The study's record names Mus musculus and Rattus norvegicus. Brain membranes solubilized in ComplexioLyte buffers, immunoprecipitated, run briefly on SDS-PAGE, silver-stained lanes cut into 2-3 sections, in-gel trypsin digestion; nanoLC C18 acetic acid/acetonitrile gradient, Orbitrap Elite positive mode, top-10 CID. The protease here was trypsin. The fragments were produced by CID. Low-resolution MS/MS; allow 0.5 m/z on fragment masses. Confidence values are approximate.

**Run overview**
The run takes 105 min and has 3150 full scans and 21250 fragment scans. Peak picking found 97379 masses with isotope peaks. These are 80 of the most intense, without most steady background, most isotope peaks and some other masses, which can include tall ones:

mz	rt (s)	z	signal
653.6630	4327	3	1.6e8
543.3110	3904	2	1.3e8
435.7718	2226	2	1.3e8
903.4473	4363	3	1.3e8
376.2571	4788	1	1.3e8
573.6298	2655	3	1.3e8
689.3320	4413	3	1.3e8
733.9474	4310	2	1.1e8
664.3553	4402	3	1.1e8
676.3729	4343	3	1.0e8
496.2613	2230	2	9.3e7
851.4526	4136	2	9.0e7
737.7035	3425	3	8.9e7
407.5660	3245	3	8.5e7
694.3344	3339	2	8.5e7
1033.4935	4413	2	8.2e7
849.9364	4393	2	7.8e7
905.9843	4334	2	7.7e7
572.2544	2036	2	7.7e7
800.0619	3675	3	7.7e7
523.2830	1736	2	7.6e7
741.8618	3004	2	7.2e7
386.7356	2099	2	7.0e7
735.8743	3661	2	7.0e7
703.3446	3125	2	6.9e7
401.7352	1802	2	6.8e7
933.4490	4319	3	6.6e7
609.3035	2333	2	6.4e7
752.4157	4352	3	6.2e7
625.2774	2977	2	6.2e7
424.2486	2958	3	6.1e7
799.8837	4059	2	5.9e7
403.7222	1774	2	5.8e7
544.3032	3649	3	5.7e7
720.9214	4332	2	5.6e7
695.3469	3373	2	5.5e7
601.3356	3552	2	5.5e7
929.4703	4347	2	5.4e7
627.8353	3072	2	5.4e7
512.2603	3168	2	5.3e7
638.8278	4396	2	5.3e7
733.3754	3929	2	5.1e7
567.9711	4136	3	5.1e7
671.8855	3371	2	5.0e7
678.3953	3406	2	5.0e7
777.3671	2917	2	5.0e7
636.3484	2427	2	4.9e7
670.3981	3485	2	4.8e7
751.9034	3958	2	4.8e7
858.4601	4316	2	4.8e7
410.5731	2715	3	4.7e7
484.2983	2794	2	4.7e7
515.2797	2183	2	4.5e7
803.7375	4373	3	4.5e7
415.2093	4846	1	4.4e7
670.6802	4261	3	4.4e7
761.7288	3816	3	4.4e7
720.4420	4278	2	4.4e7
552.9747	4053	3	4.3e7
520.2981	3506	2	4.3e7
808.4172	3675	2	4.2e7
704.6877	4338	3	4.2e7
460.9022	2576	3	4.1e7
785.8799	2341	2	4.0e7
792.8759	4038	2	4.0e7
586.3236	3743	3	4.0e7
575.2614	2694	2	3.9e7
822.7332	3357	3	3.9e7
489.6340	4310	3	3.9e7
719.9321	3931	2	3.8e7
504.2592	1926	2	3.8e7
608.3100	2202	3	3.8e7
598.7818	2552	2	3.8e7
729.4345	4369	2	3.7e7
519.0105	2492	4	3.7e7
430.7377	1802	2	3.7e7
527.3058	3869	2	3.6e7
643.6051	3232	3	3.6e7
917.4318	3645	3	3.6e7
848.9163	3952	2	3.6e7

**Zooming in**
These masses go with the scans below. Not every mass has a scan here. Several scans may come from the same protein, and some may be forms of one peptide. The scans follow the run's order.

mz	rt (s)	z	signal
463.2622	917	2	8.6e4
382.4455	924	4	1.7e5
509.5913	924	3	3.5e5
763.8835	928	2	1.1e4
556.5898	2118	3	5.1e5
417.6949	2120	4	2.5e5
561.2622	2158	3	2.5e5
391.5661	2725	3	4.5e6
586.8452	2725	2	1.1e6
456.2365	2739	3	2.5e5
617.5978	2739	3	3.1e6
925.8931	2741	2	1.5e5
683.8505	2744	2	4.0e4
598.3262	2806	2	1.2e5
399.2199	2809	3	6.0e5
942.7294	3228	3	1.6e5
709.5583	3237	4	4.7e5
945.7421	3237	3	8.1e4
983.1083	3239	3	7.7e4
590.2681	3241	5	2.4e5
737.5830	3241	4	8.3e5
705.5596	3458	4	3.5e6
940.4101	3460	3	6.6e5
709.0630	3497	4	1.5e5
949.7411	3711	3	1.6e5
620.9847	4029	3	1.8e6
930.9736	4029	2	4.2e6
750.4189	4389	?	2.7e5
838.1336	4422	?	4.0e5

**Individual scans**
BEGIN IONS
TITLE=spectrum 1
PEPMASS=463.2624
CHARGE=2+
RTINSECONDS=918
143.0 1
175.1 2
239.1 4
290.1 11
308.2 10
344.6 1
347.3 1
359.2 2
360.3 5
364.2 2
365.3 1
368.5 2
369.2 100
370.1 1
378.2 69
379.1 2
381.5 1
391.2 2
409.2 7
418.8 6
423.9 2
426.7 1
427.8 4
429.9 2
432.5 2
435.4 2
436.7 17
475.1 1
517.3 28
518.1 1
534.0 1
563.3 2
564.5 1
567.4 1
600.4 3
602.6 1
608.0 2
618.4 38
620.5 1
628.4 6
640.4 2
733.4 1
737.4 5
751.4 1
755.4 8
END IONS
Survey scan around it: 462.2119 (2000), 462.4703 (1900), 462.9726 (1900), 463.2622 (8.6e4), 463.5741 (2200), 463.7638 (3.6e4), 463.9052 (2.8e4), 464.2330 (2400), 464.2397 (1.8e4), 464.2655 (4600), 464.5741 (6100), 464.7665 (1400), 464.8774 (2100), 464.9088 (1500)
Peak identities: 175.1 y1 +R, 517.3 y5, 618.4 y6 +T, 755.4 y7 +H, 378.2 y7++, 427.8 y8++ +V, 308.2 b3 +AVH, 409.2 b4 +T, 600.4 y6-H2O, 737.4 y7-H2O, 369.2 y7-H2O++, 418.8 y8-H2O++, 290.1 b3-H2O, 391.2 b4-H2O
Best match: AVHTGTAIR
Conf.: 99%

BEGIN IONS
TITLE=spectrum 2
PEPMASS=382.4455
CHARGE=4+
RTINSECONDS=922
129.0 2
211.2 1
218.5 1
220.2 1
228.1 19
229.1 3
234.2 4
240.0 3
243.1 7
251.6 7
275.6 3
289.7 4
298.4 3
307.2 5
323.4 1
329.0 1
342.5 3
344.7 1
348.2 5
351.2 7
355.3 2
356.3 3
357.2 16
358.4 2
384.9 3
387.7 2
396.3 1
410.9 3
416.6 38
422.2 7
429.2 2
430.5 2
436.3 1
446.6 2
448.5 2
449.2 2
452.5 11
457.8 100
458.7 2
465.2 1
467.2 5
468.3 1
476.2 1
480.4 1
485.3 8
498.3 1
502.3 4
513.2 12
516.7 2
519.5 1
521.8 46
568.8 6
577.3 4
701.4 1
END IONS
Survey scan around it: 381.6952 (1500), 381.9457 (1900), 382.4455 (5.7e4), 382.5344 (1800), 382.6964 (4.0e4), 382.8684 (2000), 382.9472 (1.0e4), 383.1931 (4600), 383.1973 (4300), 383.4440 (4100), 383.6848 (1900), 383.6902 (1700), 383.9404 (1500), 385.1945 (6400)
Peak identities: 351.2 y6++, 521.8 y9++ +QGR, 228.1 b2 +RA, 357.2 b3 +E, 485.3 b4 +Q, 307.2 b5++ +Q, 356.3 y3-H2O, 467.2 b4-H2O, 457.8 y8++ or y12+++, 513.2 y9-NH3++ or y9-H2O++, 468.3 b4-H2O isotope
Best match: RAEQQGRPDDNLK
Conf.: 99%

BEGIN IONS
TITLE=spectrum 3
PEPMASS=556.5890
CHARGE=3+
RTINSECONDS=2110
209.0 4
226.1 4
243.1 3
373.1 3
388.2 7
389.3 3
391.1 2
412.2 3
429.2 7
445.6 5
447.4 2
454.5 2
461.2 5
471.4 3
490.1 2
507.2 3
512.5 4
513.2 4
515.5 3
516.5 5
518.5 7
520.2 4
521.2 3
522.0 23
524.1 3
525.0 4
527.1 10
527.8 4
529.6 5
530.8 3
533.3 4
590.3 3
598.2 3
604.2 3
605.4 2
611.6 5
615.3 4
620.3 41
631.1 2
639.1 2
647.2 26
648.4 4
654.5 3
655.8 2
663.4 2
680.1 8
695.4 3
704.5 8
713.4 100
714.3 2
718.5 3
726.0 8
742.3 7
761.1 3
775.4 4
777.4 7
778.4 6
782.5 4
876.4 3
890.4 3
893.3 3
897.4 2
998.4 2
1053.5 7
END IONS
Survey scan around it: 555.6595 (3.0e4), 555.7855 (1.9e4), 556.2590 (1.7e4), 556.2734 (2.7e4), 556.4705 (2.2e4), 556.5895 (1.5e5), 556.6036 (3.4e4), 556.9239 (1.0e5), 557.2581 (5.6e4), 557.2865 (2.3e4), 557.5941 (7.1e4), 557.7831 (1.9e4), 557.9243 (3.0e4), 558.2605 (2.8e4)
Peak identities: 461.2 y4, 590.3 y5 +E, 647.2 y6 +G, 775.4 y7 +K, 388.2 y7++, 890.4 y8 +D, 1053.5 y9 +Y, 527.1 y9++, 620.3 y10++ +W, 713.4 y11++ +W, 777.4 y12++ +K, 243.1 b2 +NK, 429.2 b3 +W, 615.3 b4 +W, 893.3 b6 +YD, 604.2 b9++ +KGE, 598.2 b4-NH3, 704.5 y11-H2O++ or b11-NH3++, 648.4 y6 isotope
Best match: NKWWYDKGEC(+57.02)GPK
Conf.: 99%

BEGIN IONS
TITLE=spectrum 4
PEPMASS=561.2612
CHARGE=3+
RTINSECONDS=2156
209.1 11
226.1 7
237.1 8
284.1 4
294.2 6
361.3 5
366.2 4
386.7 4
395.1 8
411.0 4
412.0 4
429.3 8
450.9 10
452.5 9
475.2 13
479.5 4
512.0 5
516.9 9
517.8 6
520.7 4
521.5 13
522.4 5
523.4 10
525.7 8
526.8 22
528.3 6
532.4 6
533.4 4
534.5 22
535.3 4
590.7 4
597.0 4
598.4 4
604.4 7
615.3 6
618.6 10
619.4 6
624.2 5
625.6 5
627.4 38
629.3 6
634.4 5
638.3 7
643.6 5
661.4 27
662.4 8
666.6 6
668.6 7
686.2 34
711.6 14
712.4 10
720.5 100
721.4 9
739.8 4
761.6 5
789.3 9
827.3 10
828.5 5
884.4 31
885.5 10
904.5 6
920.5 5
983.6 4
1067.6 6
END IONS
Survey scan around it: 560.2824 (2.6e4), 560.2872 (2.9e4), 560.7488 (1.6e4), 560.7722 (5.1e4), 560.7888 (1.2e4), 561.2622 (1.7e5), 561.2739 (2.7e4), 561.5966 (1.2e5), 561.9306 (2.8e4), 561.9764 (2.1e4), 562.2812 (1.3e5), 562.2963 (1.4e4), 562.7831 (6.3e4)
Against scan 3, this peptide measures about 14.02 Da heavier. The peaks in common include scan 3's b3 and b4. Shifted by that mass, divided by the ion's charge: that scan's y4 to 475.2, y6 to 661.4, y7 to 789.3, y7++ to 395.1, y8 to 904.5.
Peak identities: 475.2 y4, 661.4 y6 +GE, 789.3 y7 +K, 395.1 y7++, 904.5 y8 +D, 452.5 y8++, 1067.6 y9 +Y, 534.5 y9++, 627.4 y10++ +W, 720.5 y11++ +W, 523.4 y12+++ +K, 429.3 b3 +NKW, 615.3 b4 +W, 284.1 y3-NH3, 618.6 y10-H2O++, 598.4 b4-NH3, 662.4 y6 isotope
Best match: NKWWYDKGEC(+71.04)GPK
Conf.: 70%

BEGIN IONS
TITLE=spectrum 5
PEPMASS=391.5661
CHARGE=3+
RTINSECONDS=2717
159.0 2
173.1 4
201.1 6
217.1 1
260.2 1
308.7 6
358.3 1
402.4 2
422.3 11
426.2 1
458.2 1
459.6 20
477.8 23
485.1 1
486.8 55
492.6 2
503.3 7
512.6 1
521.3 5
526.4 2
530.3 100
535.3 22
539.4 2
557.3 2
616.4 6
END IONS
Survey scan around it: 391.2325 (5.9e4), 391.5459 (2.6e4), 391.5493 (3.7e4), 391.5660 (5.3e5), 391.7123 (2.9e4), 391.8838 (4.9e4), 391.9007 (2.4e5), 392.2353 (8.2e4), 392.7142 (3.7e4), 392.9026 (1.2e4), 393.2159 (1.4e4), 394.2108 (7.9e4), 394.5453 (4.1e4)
Peak identities: 503.3 y4, 616.4 y5 +L, 308.7 y5++, 422.3 y8++ +AGV, 486.8 y9++ +E, 530.3 y10++ +S, 201.1 b2 +LS, 458.2 b5 +EAG, 557.3 b6 +V, 477.8 y9-H2O++, 521.3 y10-H2O++, 539.4 b6-H2O, 173.1 a2
Best match: LSEAGVLDKLK
Conf.: 99%

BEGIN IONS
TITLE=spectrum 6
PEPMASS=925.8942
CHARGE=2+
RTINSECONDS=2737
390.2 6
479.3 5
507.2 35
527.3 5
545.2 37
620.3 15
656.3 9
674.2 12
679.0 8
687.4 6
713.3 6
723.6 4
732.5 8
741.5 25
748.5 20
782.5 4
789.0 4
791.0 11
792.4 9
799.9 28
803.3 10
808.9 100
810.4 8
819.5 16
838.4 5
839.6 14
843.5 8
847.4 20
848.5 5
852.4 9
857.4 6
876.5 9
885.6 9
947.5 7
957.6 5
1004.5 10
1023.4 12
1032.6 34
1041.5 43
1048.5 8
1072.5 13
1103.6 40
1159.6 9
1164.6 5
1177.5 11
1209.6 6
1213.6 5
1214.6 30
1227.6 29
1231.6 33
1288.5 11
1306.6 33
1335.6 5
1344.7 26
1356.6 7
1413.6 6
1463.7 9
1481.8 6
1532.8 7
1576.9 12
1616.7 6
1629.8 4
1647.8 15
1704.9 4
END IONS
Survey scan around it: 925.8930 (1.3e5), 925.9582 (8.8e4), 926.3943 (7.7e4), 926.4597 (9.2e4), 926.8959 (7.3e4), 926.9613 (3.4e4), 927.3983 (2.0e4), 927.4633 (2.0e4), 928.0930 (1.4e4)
Peak identities: 545.2 y5, 674.2 y6 +E, 803.3 y7 +E, 1041.5 y9 +HT, 1227.6 y10 +W, 1356.6 y11 +E, 679.0 y11++, 1616.7 y13 +PY, 808.9 y13++, 852.4 y14++ +S, 810.4 b6, 947.5 b7 +H, 1048.5 b8 +T, 1177.5 b9 +E, 1306.6 b10 +E, 1532.8 b12 +PE, 1647.8 b13 +D, 527.3 y5-H2O, 656.3 y6-H2O, 1023.4 y9-H2O, 1209.6 y10-H2O, 799.9 y13-H2O++, 843.5 y14-H2O++, 792.4 b6-H2O, 1288.5 b10-H2O, 1629.8 b13-H2O, 782.5 a6
Best match: FSPYEWHTEEPEDGK
Conf.: 99%

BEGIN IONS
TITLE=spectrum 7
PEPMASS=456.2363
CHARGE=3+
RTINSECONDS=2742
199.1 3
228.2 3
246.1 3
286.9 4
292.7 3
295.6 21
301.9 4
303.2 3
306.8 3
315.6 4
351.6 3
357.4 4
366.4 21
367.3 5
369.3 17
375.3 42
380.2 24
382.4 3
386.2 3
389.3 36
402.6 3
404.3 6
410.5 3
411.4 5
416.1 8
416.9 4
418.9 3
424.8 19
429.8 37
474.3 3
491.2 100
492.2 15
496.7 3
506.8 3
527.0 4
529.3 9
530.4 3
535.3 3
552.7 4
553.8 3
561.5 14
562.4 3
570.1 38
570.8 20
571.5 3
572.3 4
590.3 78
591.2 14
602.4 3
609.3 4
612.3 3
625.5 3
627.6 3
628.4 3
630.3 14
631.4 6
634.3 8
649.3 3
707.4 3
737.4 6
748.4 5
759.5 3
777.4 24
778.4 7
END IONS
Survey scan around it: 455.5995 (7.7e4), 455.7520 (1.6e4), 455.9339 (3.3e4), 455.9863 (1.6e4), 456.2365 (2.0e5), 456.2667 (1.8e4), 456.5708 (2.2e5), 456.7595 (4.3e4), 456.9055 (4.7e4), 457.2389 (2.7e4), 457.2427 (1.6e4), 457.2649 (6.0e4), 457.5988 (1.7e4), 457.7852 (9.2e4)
Peak identities: 404.3 y3 +QEK, 491.2 y4 +S, 590.3 y5 +V, 295.6 y5++, 737.4 y6 +F, 369.3 y6++, 570.1 y9++ +WDT, 634.3 y10++ +K, 228.2 b2 +VK, 529.3 b4 +WD, 630.3 b5 +T, 777.4 b6 +F, 389.3 b6++, 561.5 y9-H2O++, 380.2 b6-H2O++, 429.8 b7-H2O++, 492.2 y4 isotope, 530.4 b4 isotope, 591.2 y5 isotope, 631.4 b5 isotope, 778.4 b6 isotope
Best match: VKWDTFVSQEK
Conf.: 99%

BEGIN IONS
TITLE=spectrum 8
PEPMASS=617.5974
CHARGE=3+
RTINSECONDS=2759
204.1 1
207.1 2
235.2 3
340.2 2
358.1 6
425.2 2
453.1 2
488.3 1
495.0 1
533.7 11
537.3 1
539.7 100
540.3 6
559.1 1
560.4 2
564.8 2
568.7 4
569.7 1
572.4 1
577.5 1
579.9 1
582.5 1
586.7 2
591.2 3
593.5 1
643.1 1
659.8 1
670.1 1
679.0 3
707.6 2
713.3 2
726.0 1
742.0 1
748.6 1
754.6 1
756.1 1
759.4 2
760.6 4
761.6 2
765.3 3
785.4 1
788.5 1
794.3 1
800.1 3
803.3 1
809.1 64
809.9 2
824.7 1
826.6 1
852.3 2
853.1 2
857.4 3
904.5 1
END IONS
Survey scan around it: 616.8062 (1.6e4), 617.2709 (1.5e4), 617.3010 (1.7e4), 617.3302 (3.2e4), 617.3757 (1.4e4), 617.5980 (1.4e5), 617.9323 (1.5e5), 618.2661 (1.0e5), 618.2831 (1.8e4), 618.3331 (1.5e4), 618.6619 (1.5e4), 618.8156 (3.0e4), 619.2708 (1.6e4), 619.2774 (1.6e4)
Peak identities: 679.0 y11++, 760.6 y12++ +Y, 809.1 y13++ +P, 539.7 y13+++, 568.7 y14+++ +S, 235.2 b2 +FS, 533.7 y13-H2O+++
Best match: FSPYEWHTEEPEDGK
Conf.: 99%

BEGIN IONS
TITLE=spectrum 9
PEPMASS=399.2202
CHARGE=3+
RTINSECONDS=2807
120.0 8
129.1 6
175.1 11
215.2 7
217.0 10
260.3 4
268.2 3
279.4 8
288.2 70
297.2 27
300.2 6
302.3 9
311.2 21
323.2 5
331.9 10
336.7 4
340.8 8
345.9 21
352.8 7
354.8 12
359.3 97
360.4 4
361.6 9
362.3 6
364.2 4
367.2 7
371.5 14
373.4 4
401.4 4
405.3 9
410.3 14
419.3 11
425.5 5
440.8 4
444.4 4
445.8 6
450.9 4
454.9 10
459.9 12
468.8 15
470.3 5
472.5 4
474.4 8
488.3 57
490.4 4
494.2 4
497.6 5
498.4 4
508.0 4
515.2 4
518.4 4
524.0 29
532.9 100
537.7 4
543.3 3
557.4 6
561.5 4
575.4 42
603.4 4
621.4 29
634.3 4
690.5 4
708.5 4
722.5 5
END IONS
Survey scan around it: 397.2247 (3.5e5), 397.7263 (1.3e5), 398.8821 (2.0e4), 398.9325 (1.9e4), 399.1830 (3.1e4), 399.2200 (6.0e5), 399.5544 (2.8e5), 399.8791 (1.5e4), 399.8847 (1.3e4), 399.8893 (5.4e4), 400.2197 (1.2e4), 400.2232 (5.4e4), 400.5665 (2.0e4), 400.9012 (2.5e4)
Peak identities: 175.1 y1 +R, 288.2 y2 +I, 359.3 y3 +A, 488.3 y4 +E, 575.4 y5 +S, 722.5 y6 +F, 361.6 y6++, 468.8 y8++ +LT, 532.9 y9++ +K, 260.3 b2 +MK, 373.4 b3 +L, 474.4 b4 +T, 621.4 b5 +F, 311.2 b5++, 708.5 b6 +S, 354.8 b6++, 419.3 b7++ +E, 454.9 b8++ +A, 470.3 y4-H2O, 459.9 y8-H2O++, 524.0 y9-H2O++, 302.3 b5-H2O++, 345.9 b6-H2O++, 410.3 b7-H2O++, 120.0 Imm-F, 360.4 y3 isotope
Best match: MKLTFSEAIR
Conf.: 99%

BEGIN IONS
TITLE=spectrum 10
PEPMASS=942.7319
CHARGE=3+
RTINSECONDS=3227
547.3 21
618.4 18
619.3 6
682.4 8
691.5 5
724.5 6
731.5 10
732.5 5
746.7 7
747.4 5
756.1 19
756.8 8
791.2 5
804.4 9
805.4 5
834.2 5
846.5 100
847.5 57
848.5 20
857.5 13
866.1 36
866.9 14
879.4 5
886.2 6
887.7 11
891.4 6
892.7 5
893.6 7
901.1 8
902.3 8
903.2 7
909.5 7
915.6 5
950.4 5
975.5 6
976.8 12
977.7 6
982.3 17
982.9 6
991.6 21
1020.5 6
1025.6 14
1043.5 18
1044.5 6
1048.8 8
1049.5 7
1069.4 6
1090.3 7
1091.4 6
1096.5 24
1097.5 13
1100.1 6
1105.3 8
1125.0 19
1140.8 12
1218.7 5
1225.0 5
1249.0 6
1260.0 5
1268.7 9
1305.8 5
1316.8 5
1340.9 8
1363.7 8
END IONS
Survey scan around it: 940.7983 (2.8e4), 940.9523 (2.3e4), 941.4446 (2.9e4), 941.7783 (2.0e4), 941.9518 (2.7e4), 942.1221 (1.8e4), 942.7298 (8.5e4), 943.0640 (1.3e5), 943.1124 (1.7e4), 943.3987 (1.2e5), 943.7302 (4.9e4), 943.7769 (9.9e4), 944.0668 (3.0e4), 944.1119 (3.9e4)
Peak identities: 547.3 y5, 618.4 y6 +A, 731.5 y7 +L, 846.5 y8 +D, 1096.5 y10 +C(+47.98)V, 1316.8 y12 +GY, 804.4 b6, 975.5 b8 +GN, 1090.3 b9 +D, 756.1 b12++ +KYE, 866.1 b14++ +GY, 1048.8 b17++ +C(+47.98)VD, 1105.3 b18++ +L, 1140.8 b19++ +A, 1340.9 b23++, 619.3 y6 isotope, 732.5 y7 isotope, 805.4 b6 isotope, 847.5 y8 isotope, 1091.4 b9 isotope, 1097.5 y10 isotope
Best match: NHEM(+15.99)FEGNDKYEGYC(+47.98)VDLASEIAK
Conf.: 85%

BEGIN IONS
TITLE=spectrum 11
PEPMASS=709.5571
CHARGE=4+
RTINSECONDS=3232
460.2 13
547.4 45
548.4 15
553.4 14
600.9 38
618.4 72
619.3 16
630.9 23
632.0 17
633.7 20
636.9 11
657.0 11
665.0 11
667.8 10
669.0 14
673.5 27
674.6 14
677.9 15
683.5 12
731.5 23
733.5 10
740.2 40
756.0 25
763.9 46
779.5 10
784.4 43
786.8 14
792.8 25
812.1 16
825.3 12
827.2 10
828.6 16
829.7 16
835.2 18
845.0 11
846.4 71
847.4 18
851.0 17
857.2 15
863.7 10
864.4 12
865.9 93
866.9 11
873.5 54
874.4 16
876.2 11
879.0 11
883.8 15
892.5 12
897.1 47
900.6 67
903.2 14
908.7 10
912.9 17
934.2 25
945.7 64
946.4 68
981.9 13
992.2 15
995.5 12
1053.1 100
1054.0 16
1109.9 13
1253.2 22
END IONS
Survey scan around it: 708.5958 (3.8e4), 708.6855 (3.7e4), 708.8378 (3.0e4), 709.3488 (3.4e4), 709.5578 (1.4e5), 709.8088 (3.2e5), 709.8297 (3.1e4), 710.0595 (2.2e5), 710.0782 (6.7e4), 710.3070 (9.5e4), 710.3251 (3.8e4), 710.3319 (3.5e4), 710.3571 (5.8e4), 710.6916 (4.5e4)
Against scan 10, the neutral mass is about 9.03 Da heavier. Recurring here: that scan's b12++, b14++, y5, y6, y7 and y8. Moved by the same mass, divided by the ion's charge: that scan's b17++ to 1053.1, b18++ to 1109.9.
Peak identities: 460.2 y4, 547.4 y5 +S, 618.4 y6 +A, 731.5 y7 +L, 846.4 y8 +D, 945.7 y9 +V, 873.5 y15++, 756.0 b12++, 784.4 b13++ +G, 865.9 b14++ +Y, 995.5 b16++ +C(+57.02)V, 1053.1 b17++ +D, 1109.9 b18++ +L, 740.2 b18+++, 763.9 b19+++ +A, 1253.2 b21++ +SE, 897.1 b23+++ +IA, 548.4 y5 isotope, 619.3 y6 isotope, 847.4 y8 isotope
Best match: NHEM(+15.99)FEGNDKYEGYC(+57.02)VDLASEIAK
Conf.: 99%

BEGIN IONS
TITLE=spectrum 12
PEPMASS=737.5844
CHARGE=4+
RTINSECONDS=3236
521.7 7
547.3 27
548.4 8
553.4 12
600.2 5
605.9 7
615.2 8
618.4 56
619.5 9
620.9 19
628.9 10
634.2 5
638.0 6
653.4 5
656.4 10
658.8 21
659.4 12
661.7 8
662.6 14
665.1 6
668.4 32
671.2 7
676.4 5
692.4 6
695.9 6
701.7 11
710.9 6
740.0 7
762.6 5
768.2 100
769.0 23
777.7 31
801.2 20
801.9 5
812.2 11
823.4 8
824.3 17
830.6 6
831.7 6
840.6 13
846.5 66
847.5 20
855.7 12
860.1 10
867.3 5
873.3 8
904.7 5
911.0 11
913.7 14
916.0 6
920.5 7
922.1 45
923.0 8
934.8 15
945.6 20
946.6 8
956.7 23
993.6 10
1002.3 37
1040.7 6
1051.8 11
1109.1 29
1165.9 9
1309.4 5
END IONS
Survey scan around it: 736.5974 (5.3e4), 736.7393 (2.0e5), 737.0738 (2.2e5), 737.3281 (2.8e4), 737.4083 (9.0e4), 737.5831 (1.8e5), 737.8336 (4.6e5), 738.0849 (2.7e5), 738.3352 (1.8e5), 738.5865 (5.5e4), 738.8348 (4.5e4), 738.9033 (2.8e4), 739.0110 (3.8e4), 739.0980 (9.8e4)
Against scan 11, the neutral mass is about 112.11 Da heavier. Recurring here: that scan's y5, y6, y8 and y9. Shifted by that mass, divided by the ion's charge: that scan's b12++ to 812.2 (b13++ here), b13++ to 840.6 (b14++ here), b14++ to 922.1 (b15++ here), b16++ to 1051.8 (b17++ here), b17++ to 1109.1 (b18++ here).
Peak identities: 547.3 y5, 618.4 y6 +A, 846.5 y8 +DL, 945.6 y9 +V, 553.4 y10++ +C(+57.02), 812.2 b13++, 840.6 b14++ +G, 922.1 b15++ +Y, 1002.3 b16++ +C(+57.02), 668.4 b16+++, 1051.8 b17++ +V, 1109.1 b18++ +D, 1165.9 b19++ +L, 777.7 b19+++, 1309.4 b22++ +ASE, 911.0 b23+++ +I, 548.4 y5 isotope, 619.5 y6 isotope, 847.5 y8 isotope, 946.6 y9 isotope
Best match: KNHEMFEGNDKYEGYC(+57.02)VDLASEIAK
Conf.: 99%

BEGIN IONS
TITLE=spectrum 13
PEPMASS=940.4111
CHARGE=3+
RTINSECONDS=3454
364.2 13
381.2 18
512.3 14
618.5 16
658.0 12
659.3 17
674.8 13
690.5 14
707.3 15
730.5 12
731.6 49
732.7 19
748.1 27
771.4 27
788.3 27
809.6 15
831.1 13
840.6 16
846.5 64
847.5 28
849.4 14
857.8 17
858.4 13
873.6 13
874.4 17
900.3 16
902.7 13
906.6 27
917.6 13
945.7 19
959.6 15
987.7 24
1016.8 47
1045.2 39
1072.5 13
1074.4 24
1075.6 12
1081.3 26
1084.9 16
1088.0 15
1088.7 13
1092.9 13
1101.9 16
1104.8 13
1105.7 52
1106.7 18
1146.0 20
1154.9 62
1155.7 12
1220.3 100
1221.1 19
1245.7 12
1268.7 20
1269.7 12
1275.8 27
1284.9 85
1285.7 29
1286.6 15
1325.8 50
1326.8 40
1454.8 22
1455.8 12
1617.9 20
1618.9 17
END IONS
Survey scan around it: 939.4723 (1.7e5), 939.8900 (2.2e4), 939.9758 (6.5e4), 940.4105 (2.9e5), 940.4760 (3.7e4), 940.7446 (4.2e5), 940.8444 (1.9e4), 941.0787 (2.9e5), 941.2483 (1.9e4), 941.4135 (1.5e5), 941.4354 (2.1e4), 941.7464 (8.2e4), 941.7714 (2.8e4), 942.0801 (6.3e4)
Against scan 11, this peptide measures about 15.99 Da lighter. Shared peaks include that scan's y6, y7, y8, y9 and y15++. Shifted by that mass, divided by the ion's charge: that scan's b12++ to 748.1, b16++ to 987.7, b17++ to 1045.2.
Peak identities: 618.5 y6, 731.6 y7 +L, 846.5 y8 +D, 945.7 y9 +V, 1105.7 y10 +C(+57.02), 1268.7 y11 +Y, 1325.8 y12 +G, 1454.8 y13 +E, 1617.9 y14 +Y, 809.6 y14++, 873.6 y15++ +K, 1016.8 y18++ +GND, 1081.3 y19++ +E, 1154.9 y20++ +F, 1220.3 y21++ +M, 1284.9 y22++ +E, 902.7 y23+++ +H, 381.2 b3 +NHE, 512.3 b4 +M, 659.3 b5 +F, 788.3 b6 +E, 1074.4 b9 +GND, 748.1 b12++ +KYE, 987.7 b16++, 1045.2 b17++ +D, 1275.8 y22-H2O++, 364.2 b3-NH3, 771.4 b6-NH3, 732.7 y7 isotope, 847.5 y8 isotope, 1075.6 b9 isotope, 1106.7 y10 isotope, 1269.7 y11 isotope, 1326.8 y12 isotope, 1455.8 y13 isotope, 1618.9 y14 isotope
Best match: NHEMFEGNDKYEGYC(+57.02)VDLASEIAK
Conf.: 99%

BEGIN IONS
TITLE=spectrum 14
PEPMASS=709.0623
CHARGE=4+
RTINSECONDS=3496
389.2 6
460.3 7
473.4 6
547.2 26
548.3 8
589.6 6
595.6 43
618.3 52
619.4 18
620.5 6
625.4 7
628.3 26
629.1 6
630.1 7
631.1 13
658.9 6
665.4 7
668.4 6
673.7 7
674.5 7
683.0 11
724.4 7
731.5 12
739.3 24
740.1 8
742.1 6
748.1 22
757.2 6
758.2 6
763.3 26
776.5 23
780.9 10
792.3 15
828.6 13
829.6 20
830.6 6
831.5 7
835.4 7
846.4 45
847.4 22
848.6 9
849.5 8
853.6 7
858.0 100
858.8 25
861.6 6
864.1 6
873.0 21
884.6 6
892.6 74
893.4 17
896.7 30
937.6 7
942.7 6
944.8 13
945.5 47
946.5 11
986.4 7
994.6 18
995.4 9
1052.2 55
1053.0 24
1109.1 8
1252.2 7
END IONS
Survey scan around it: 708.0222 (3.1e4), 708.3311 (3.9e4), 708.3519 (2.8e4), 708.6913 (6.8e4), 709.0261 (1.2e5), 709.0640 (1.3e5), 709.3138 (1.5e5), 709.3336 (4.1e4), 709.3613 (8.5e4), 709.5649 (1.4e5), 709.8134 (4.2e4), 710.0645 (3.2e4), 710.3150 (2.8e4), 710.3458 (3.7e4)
Relative to scan 13, the neutral mass is about 14.01 Da heavier. The peaks in common include scan 13's b12++, y6, y7, y8 and y9. Shifted by that mass, divided by the ion's charge: that scan's b16++ to 994.6, b17++ to 1052.2.
Peak identities: 460.3 y4, 547.2 y5 +S, 618.3 y6 +A, 731.5 y7 +L, 846.4 y8 +D, 945.5 y9 +V, 473.4 y9++, 748.1 b12++, 776.5 b13++ +G, 858.0 b14++ +Y, 944.8 b15++ +C(+71.04), 994.6 b16++ +V, 1052.2 b17++ +D, 763.3 b19+++ +LA, 792.3 b20+++ +S, 1252.2 b21++ +E, 873.0 b22+++ +I, 896.7 b23+++ +A, 631.1 a5, 548.3 y5 isotope, 619.4 y6 isotope, 847.4 y8 isotope, 946.5 y9 isotope
Best match: NHEMFEGNDKYEGYC(+71.04)VDLASEIAK
Conf.: 65%

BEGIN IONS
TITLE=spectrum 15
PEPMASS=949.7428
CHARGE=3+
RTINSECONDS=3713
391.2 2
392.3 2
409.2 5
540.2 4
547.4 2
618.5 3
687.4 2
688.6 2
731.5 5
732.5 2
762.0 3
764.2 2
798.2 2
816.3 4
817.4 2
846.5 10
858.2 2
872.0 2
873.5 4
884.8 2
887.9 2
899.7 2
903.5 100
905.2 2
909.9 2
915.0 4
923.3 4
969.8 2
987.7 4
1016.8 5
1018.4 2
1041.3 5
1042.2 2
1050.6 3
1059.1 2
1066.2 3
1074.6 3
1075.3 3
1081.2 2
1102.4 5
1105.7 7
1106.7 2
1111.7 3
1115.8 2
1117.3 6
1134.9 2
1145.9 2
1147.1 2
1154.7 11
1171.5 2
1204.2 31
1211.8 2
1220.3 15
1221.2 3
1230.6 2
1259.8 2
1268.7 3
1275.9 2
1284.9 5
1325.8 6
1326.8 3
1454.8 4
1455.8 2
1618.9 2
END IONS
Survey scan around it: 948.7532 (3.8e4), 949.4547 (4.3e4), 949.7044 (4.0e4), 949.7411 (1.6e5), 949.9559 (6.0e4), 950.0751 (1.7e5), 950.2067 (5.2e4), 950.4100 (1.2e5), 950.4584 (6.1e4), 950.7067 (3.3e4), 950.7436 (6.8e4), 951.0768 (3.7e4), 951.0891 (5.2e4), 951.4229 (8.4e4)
Compared with scan 13, this peptide measures about 28.00 Da heavier. Shared peaks include that scan's y11, y12, y13, y18++, y19++, y20++, y21++ and y22++. Shifted by that mass: scan 13's b3 to 409.2, b4 to 540.2, b5 to 687.4, b6 to 816.3, b9 to 1102.4.
Peak identities: 547.4 y5, 618.5 y6 +A, 731.5 y7 +L, 846.5 y8 +D, 1105.7 y10 +C(+57.02)V, 1268.7 y11 +Y, 1325.8 y12 +G, 1454.8 y13 +E, 1016.8 y18++, 1081.2 y19++ +E, 1154.7 y20++ +F, 1220.3 y21++ +M, 1284.9 y22++ +E, 409.2 b3 +(+27.99)-NHE, 540.2 b4 +M, 687.4 b5 +F, 816.3 b6 +E, 1102.4 b9 +GND, 1230.6 b10 +K, 1115.8 b18++, 732.5 y7 isotope, 817.4 b6 isotope, 1106.7 y10 isotope, 1326.8 y12 isotope, 1455.8 y13 isotope
Best match: (+27.99)-NHEMFEGNDKYEGYC(+57.02)VDLASEIAK
Conf.: 90%

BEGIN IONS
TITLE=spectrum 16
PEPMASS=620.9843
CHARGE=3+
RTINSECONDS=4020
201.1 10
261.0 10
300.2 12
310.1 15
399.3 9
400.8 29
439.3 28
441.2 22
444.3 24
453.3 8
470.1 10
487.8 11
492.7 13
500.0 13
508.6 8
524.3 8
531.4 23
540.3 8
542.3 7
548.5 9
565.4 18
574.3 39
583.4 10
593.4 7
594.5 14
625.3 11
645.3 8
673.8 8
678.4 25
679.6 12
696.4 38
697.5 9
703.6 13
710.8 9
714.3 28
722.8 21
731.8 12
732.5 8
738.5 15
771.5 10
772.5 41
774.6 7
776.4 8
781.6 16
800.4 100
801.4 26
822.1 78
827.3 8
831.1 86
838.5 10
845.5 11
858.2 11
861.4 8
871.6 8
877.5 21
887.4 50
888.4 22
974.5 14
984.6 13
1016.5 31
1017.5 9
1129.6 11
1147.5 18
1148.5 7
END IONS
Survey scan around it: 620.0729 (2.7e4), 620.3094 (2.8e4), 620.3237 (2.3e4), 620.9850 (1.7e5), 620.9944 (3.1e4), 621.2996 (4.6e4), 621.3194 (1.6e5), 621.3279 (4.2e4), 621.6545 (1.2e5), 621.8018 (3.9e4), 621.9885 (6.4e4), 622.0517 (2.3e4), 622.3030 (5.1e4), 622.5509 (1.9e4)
Peak identities: 310.1 y2 +YK, 441.2 y3 +M, 540.3 y4 +V, 800.4 y6 +PY, 400.8 y6++, 887.4 y7 +S, 444.3 y7++, 1016.5 y8 +E, 508.6 y8++, 1147.5 y9 +M, 574.3 y9++, 731.8 y12++ +TTI, 781.6 y13++ +V, 831.1 y14++ +V, 201.1 b2 +TV, 300.2 b3 +V, 399.3 b4 +V, 714.3 b7 +TTI, 845.5 b8 +M, 974.5 b9 +E, 487.8 b9++, 531.4 b10++ +S, 776.4 b14++, 858.2 b15++ +Y, 565.4 y9-H2O++, 772.5 y13-H2O++, 822.1 y14-H2O++, 871.6 y15-H2O++, 583.4 b6-H2O, 696.4 b7-H2O, 697.5 b7-H2O isotope, 801.4 y6 isotope, 888.4 y7 isotope, 1017.5 y8 isotope, 1148.5 y9 isotope
Best match: TVVVTTIMESPYVMYK
Conf.: 99%

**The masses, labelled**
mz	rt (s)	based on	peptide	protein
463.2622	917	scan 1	AVHTGTAIR	Gria4
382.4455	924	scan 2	RAEQQGRPDDNLK	Ak5
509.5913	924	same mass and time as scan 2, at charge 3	RAEQQGRPDDNLK	Ak5
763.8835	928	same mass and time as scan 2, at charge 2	RAEQQGRPDDNLK	Ak5
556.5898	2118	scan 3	NKWWYDKGEC(+57.02)GPK	Gria4
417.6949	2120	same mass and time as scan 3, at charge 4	NKWWYDKGEC(+57.02)GPK	Gria4
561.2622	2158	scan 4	NKWWYDKGEC(+71.04)GPK (uncertain)	Gria4, if the peptide is right
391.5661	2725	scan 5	LSEAGVLDKLK	Gria4
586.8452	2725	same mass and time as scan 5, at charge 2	LSEAGVLDKLK	Gria4
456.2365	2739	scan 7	VKWDTFVSQEK	Ak5
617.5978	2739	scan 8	FSPYEWHTEEPEDGK	Gria4
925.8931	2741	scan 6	FSPYEWHTEEPEDGK	Gria4
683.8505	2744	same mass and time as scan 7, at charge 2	VKWDTFVSQEK	Ak5
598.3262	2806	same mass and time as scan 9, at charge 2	MKLTFSEAIR	Gria4
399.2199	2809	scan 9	MKLTFSEAIR	Gria4
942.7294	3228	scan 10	NHEM(+15.99)FEGNDKYEGYC(+47.98)VDLASEIAK	Gria4
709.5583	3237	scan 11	NHEM(+15.99)FEGNDKYEGYC(+57.02)VDLASEIAK	Gria4
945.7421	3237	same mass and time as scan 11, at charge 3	NHEM(+15.99)FEGNDKYEGYC(+57.02)VDLASEIAK	Gria4
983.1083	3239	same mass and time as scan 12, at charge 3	KNHEMFEGNDKYEGYC(+57.02)VDLASEIAK	Gria4
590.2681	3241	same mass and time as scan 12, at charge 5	KNHEMFEGNDKYEGYC(+57.02)VDLASEIAK	Gria4
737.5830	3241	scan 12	KNHEMFEGNDKYEGYC(+57.02)VDLASEIAK	Gria4
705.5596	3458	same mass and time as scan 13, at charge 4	NHEMFEGNDKYEGYC(+57.02)VDLASEIAK	Gria4
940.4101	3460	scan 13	NHEMFEGNDKYEGYC(+57.02)VDLASEIAK	Gria4
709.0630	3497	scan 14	NHEMFEGNDKYEGYC(+71.04)VDLASEIAK (uncertain)	Gria4, if the peptide is right
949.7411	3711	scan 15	(+27.99)-NHEMFEGNDKYEGYC(+57.02)VDLASEIAK	Gria4
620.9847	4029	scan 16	TVVVTTIMESPYVMYK	Gria4
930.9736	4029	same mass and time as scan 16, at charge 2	TVVVTTIMESPYVMYK	Gria4
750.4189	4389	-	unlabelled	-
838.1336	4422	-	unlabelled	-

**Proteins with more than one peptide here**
- Scans 1, 3, 5, 6, 8, 9, 10, 11, 12, 13, 15 and 16: 8 peptides of Glutamate receptor 4 (Gria4, Q9Z2W8). These scans cover residues 416-456, 568-582, 775-798, 847-856 and 881-889 of its 902 residues. Scans 4 and 14 may belong here too.
- Scans 2 and 7: 2 peptides of Adenylate kinase isoenzyme 5 (Ak5, Q920P5). These scans cover residues 54-64 and 257-269 of its 562 residues.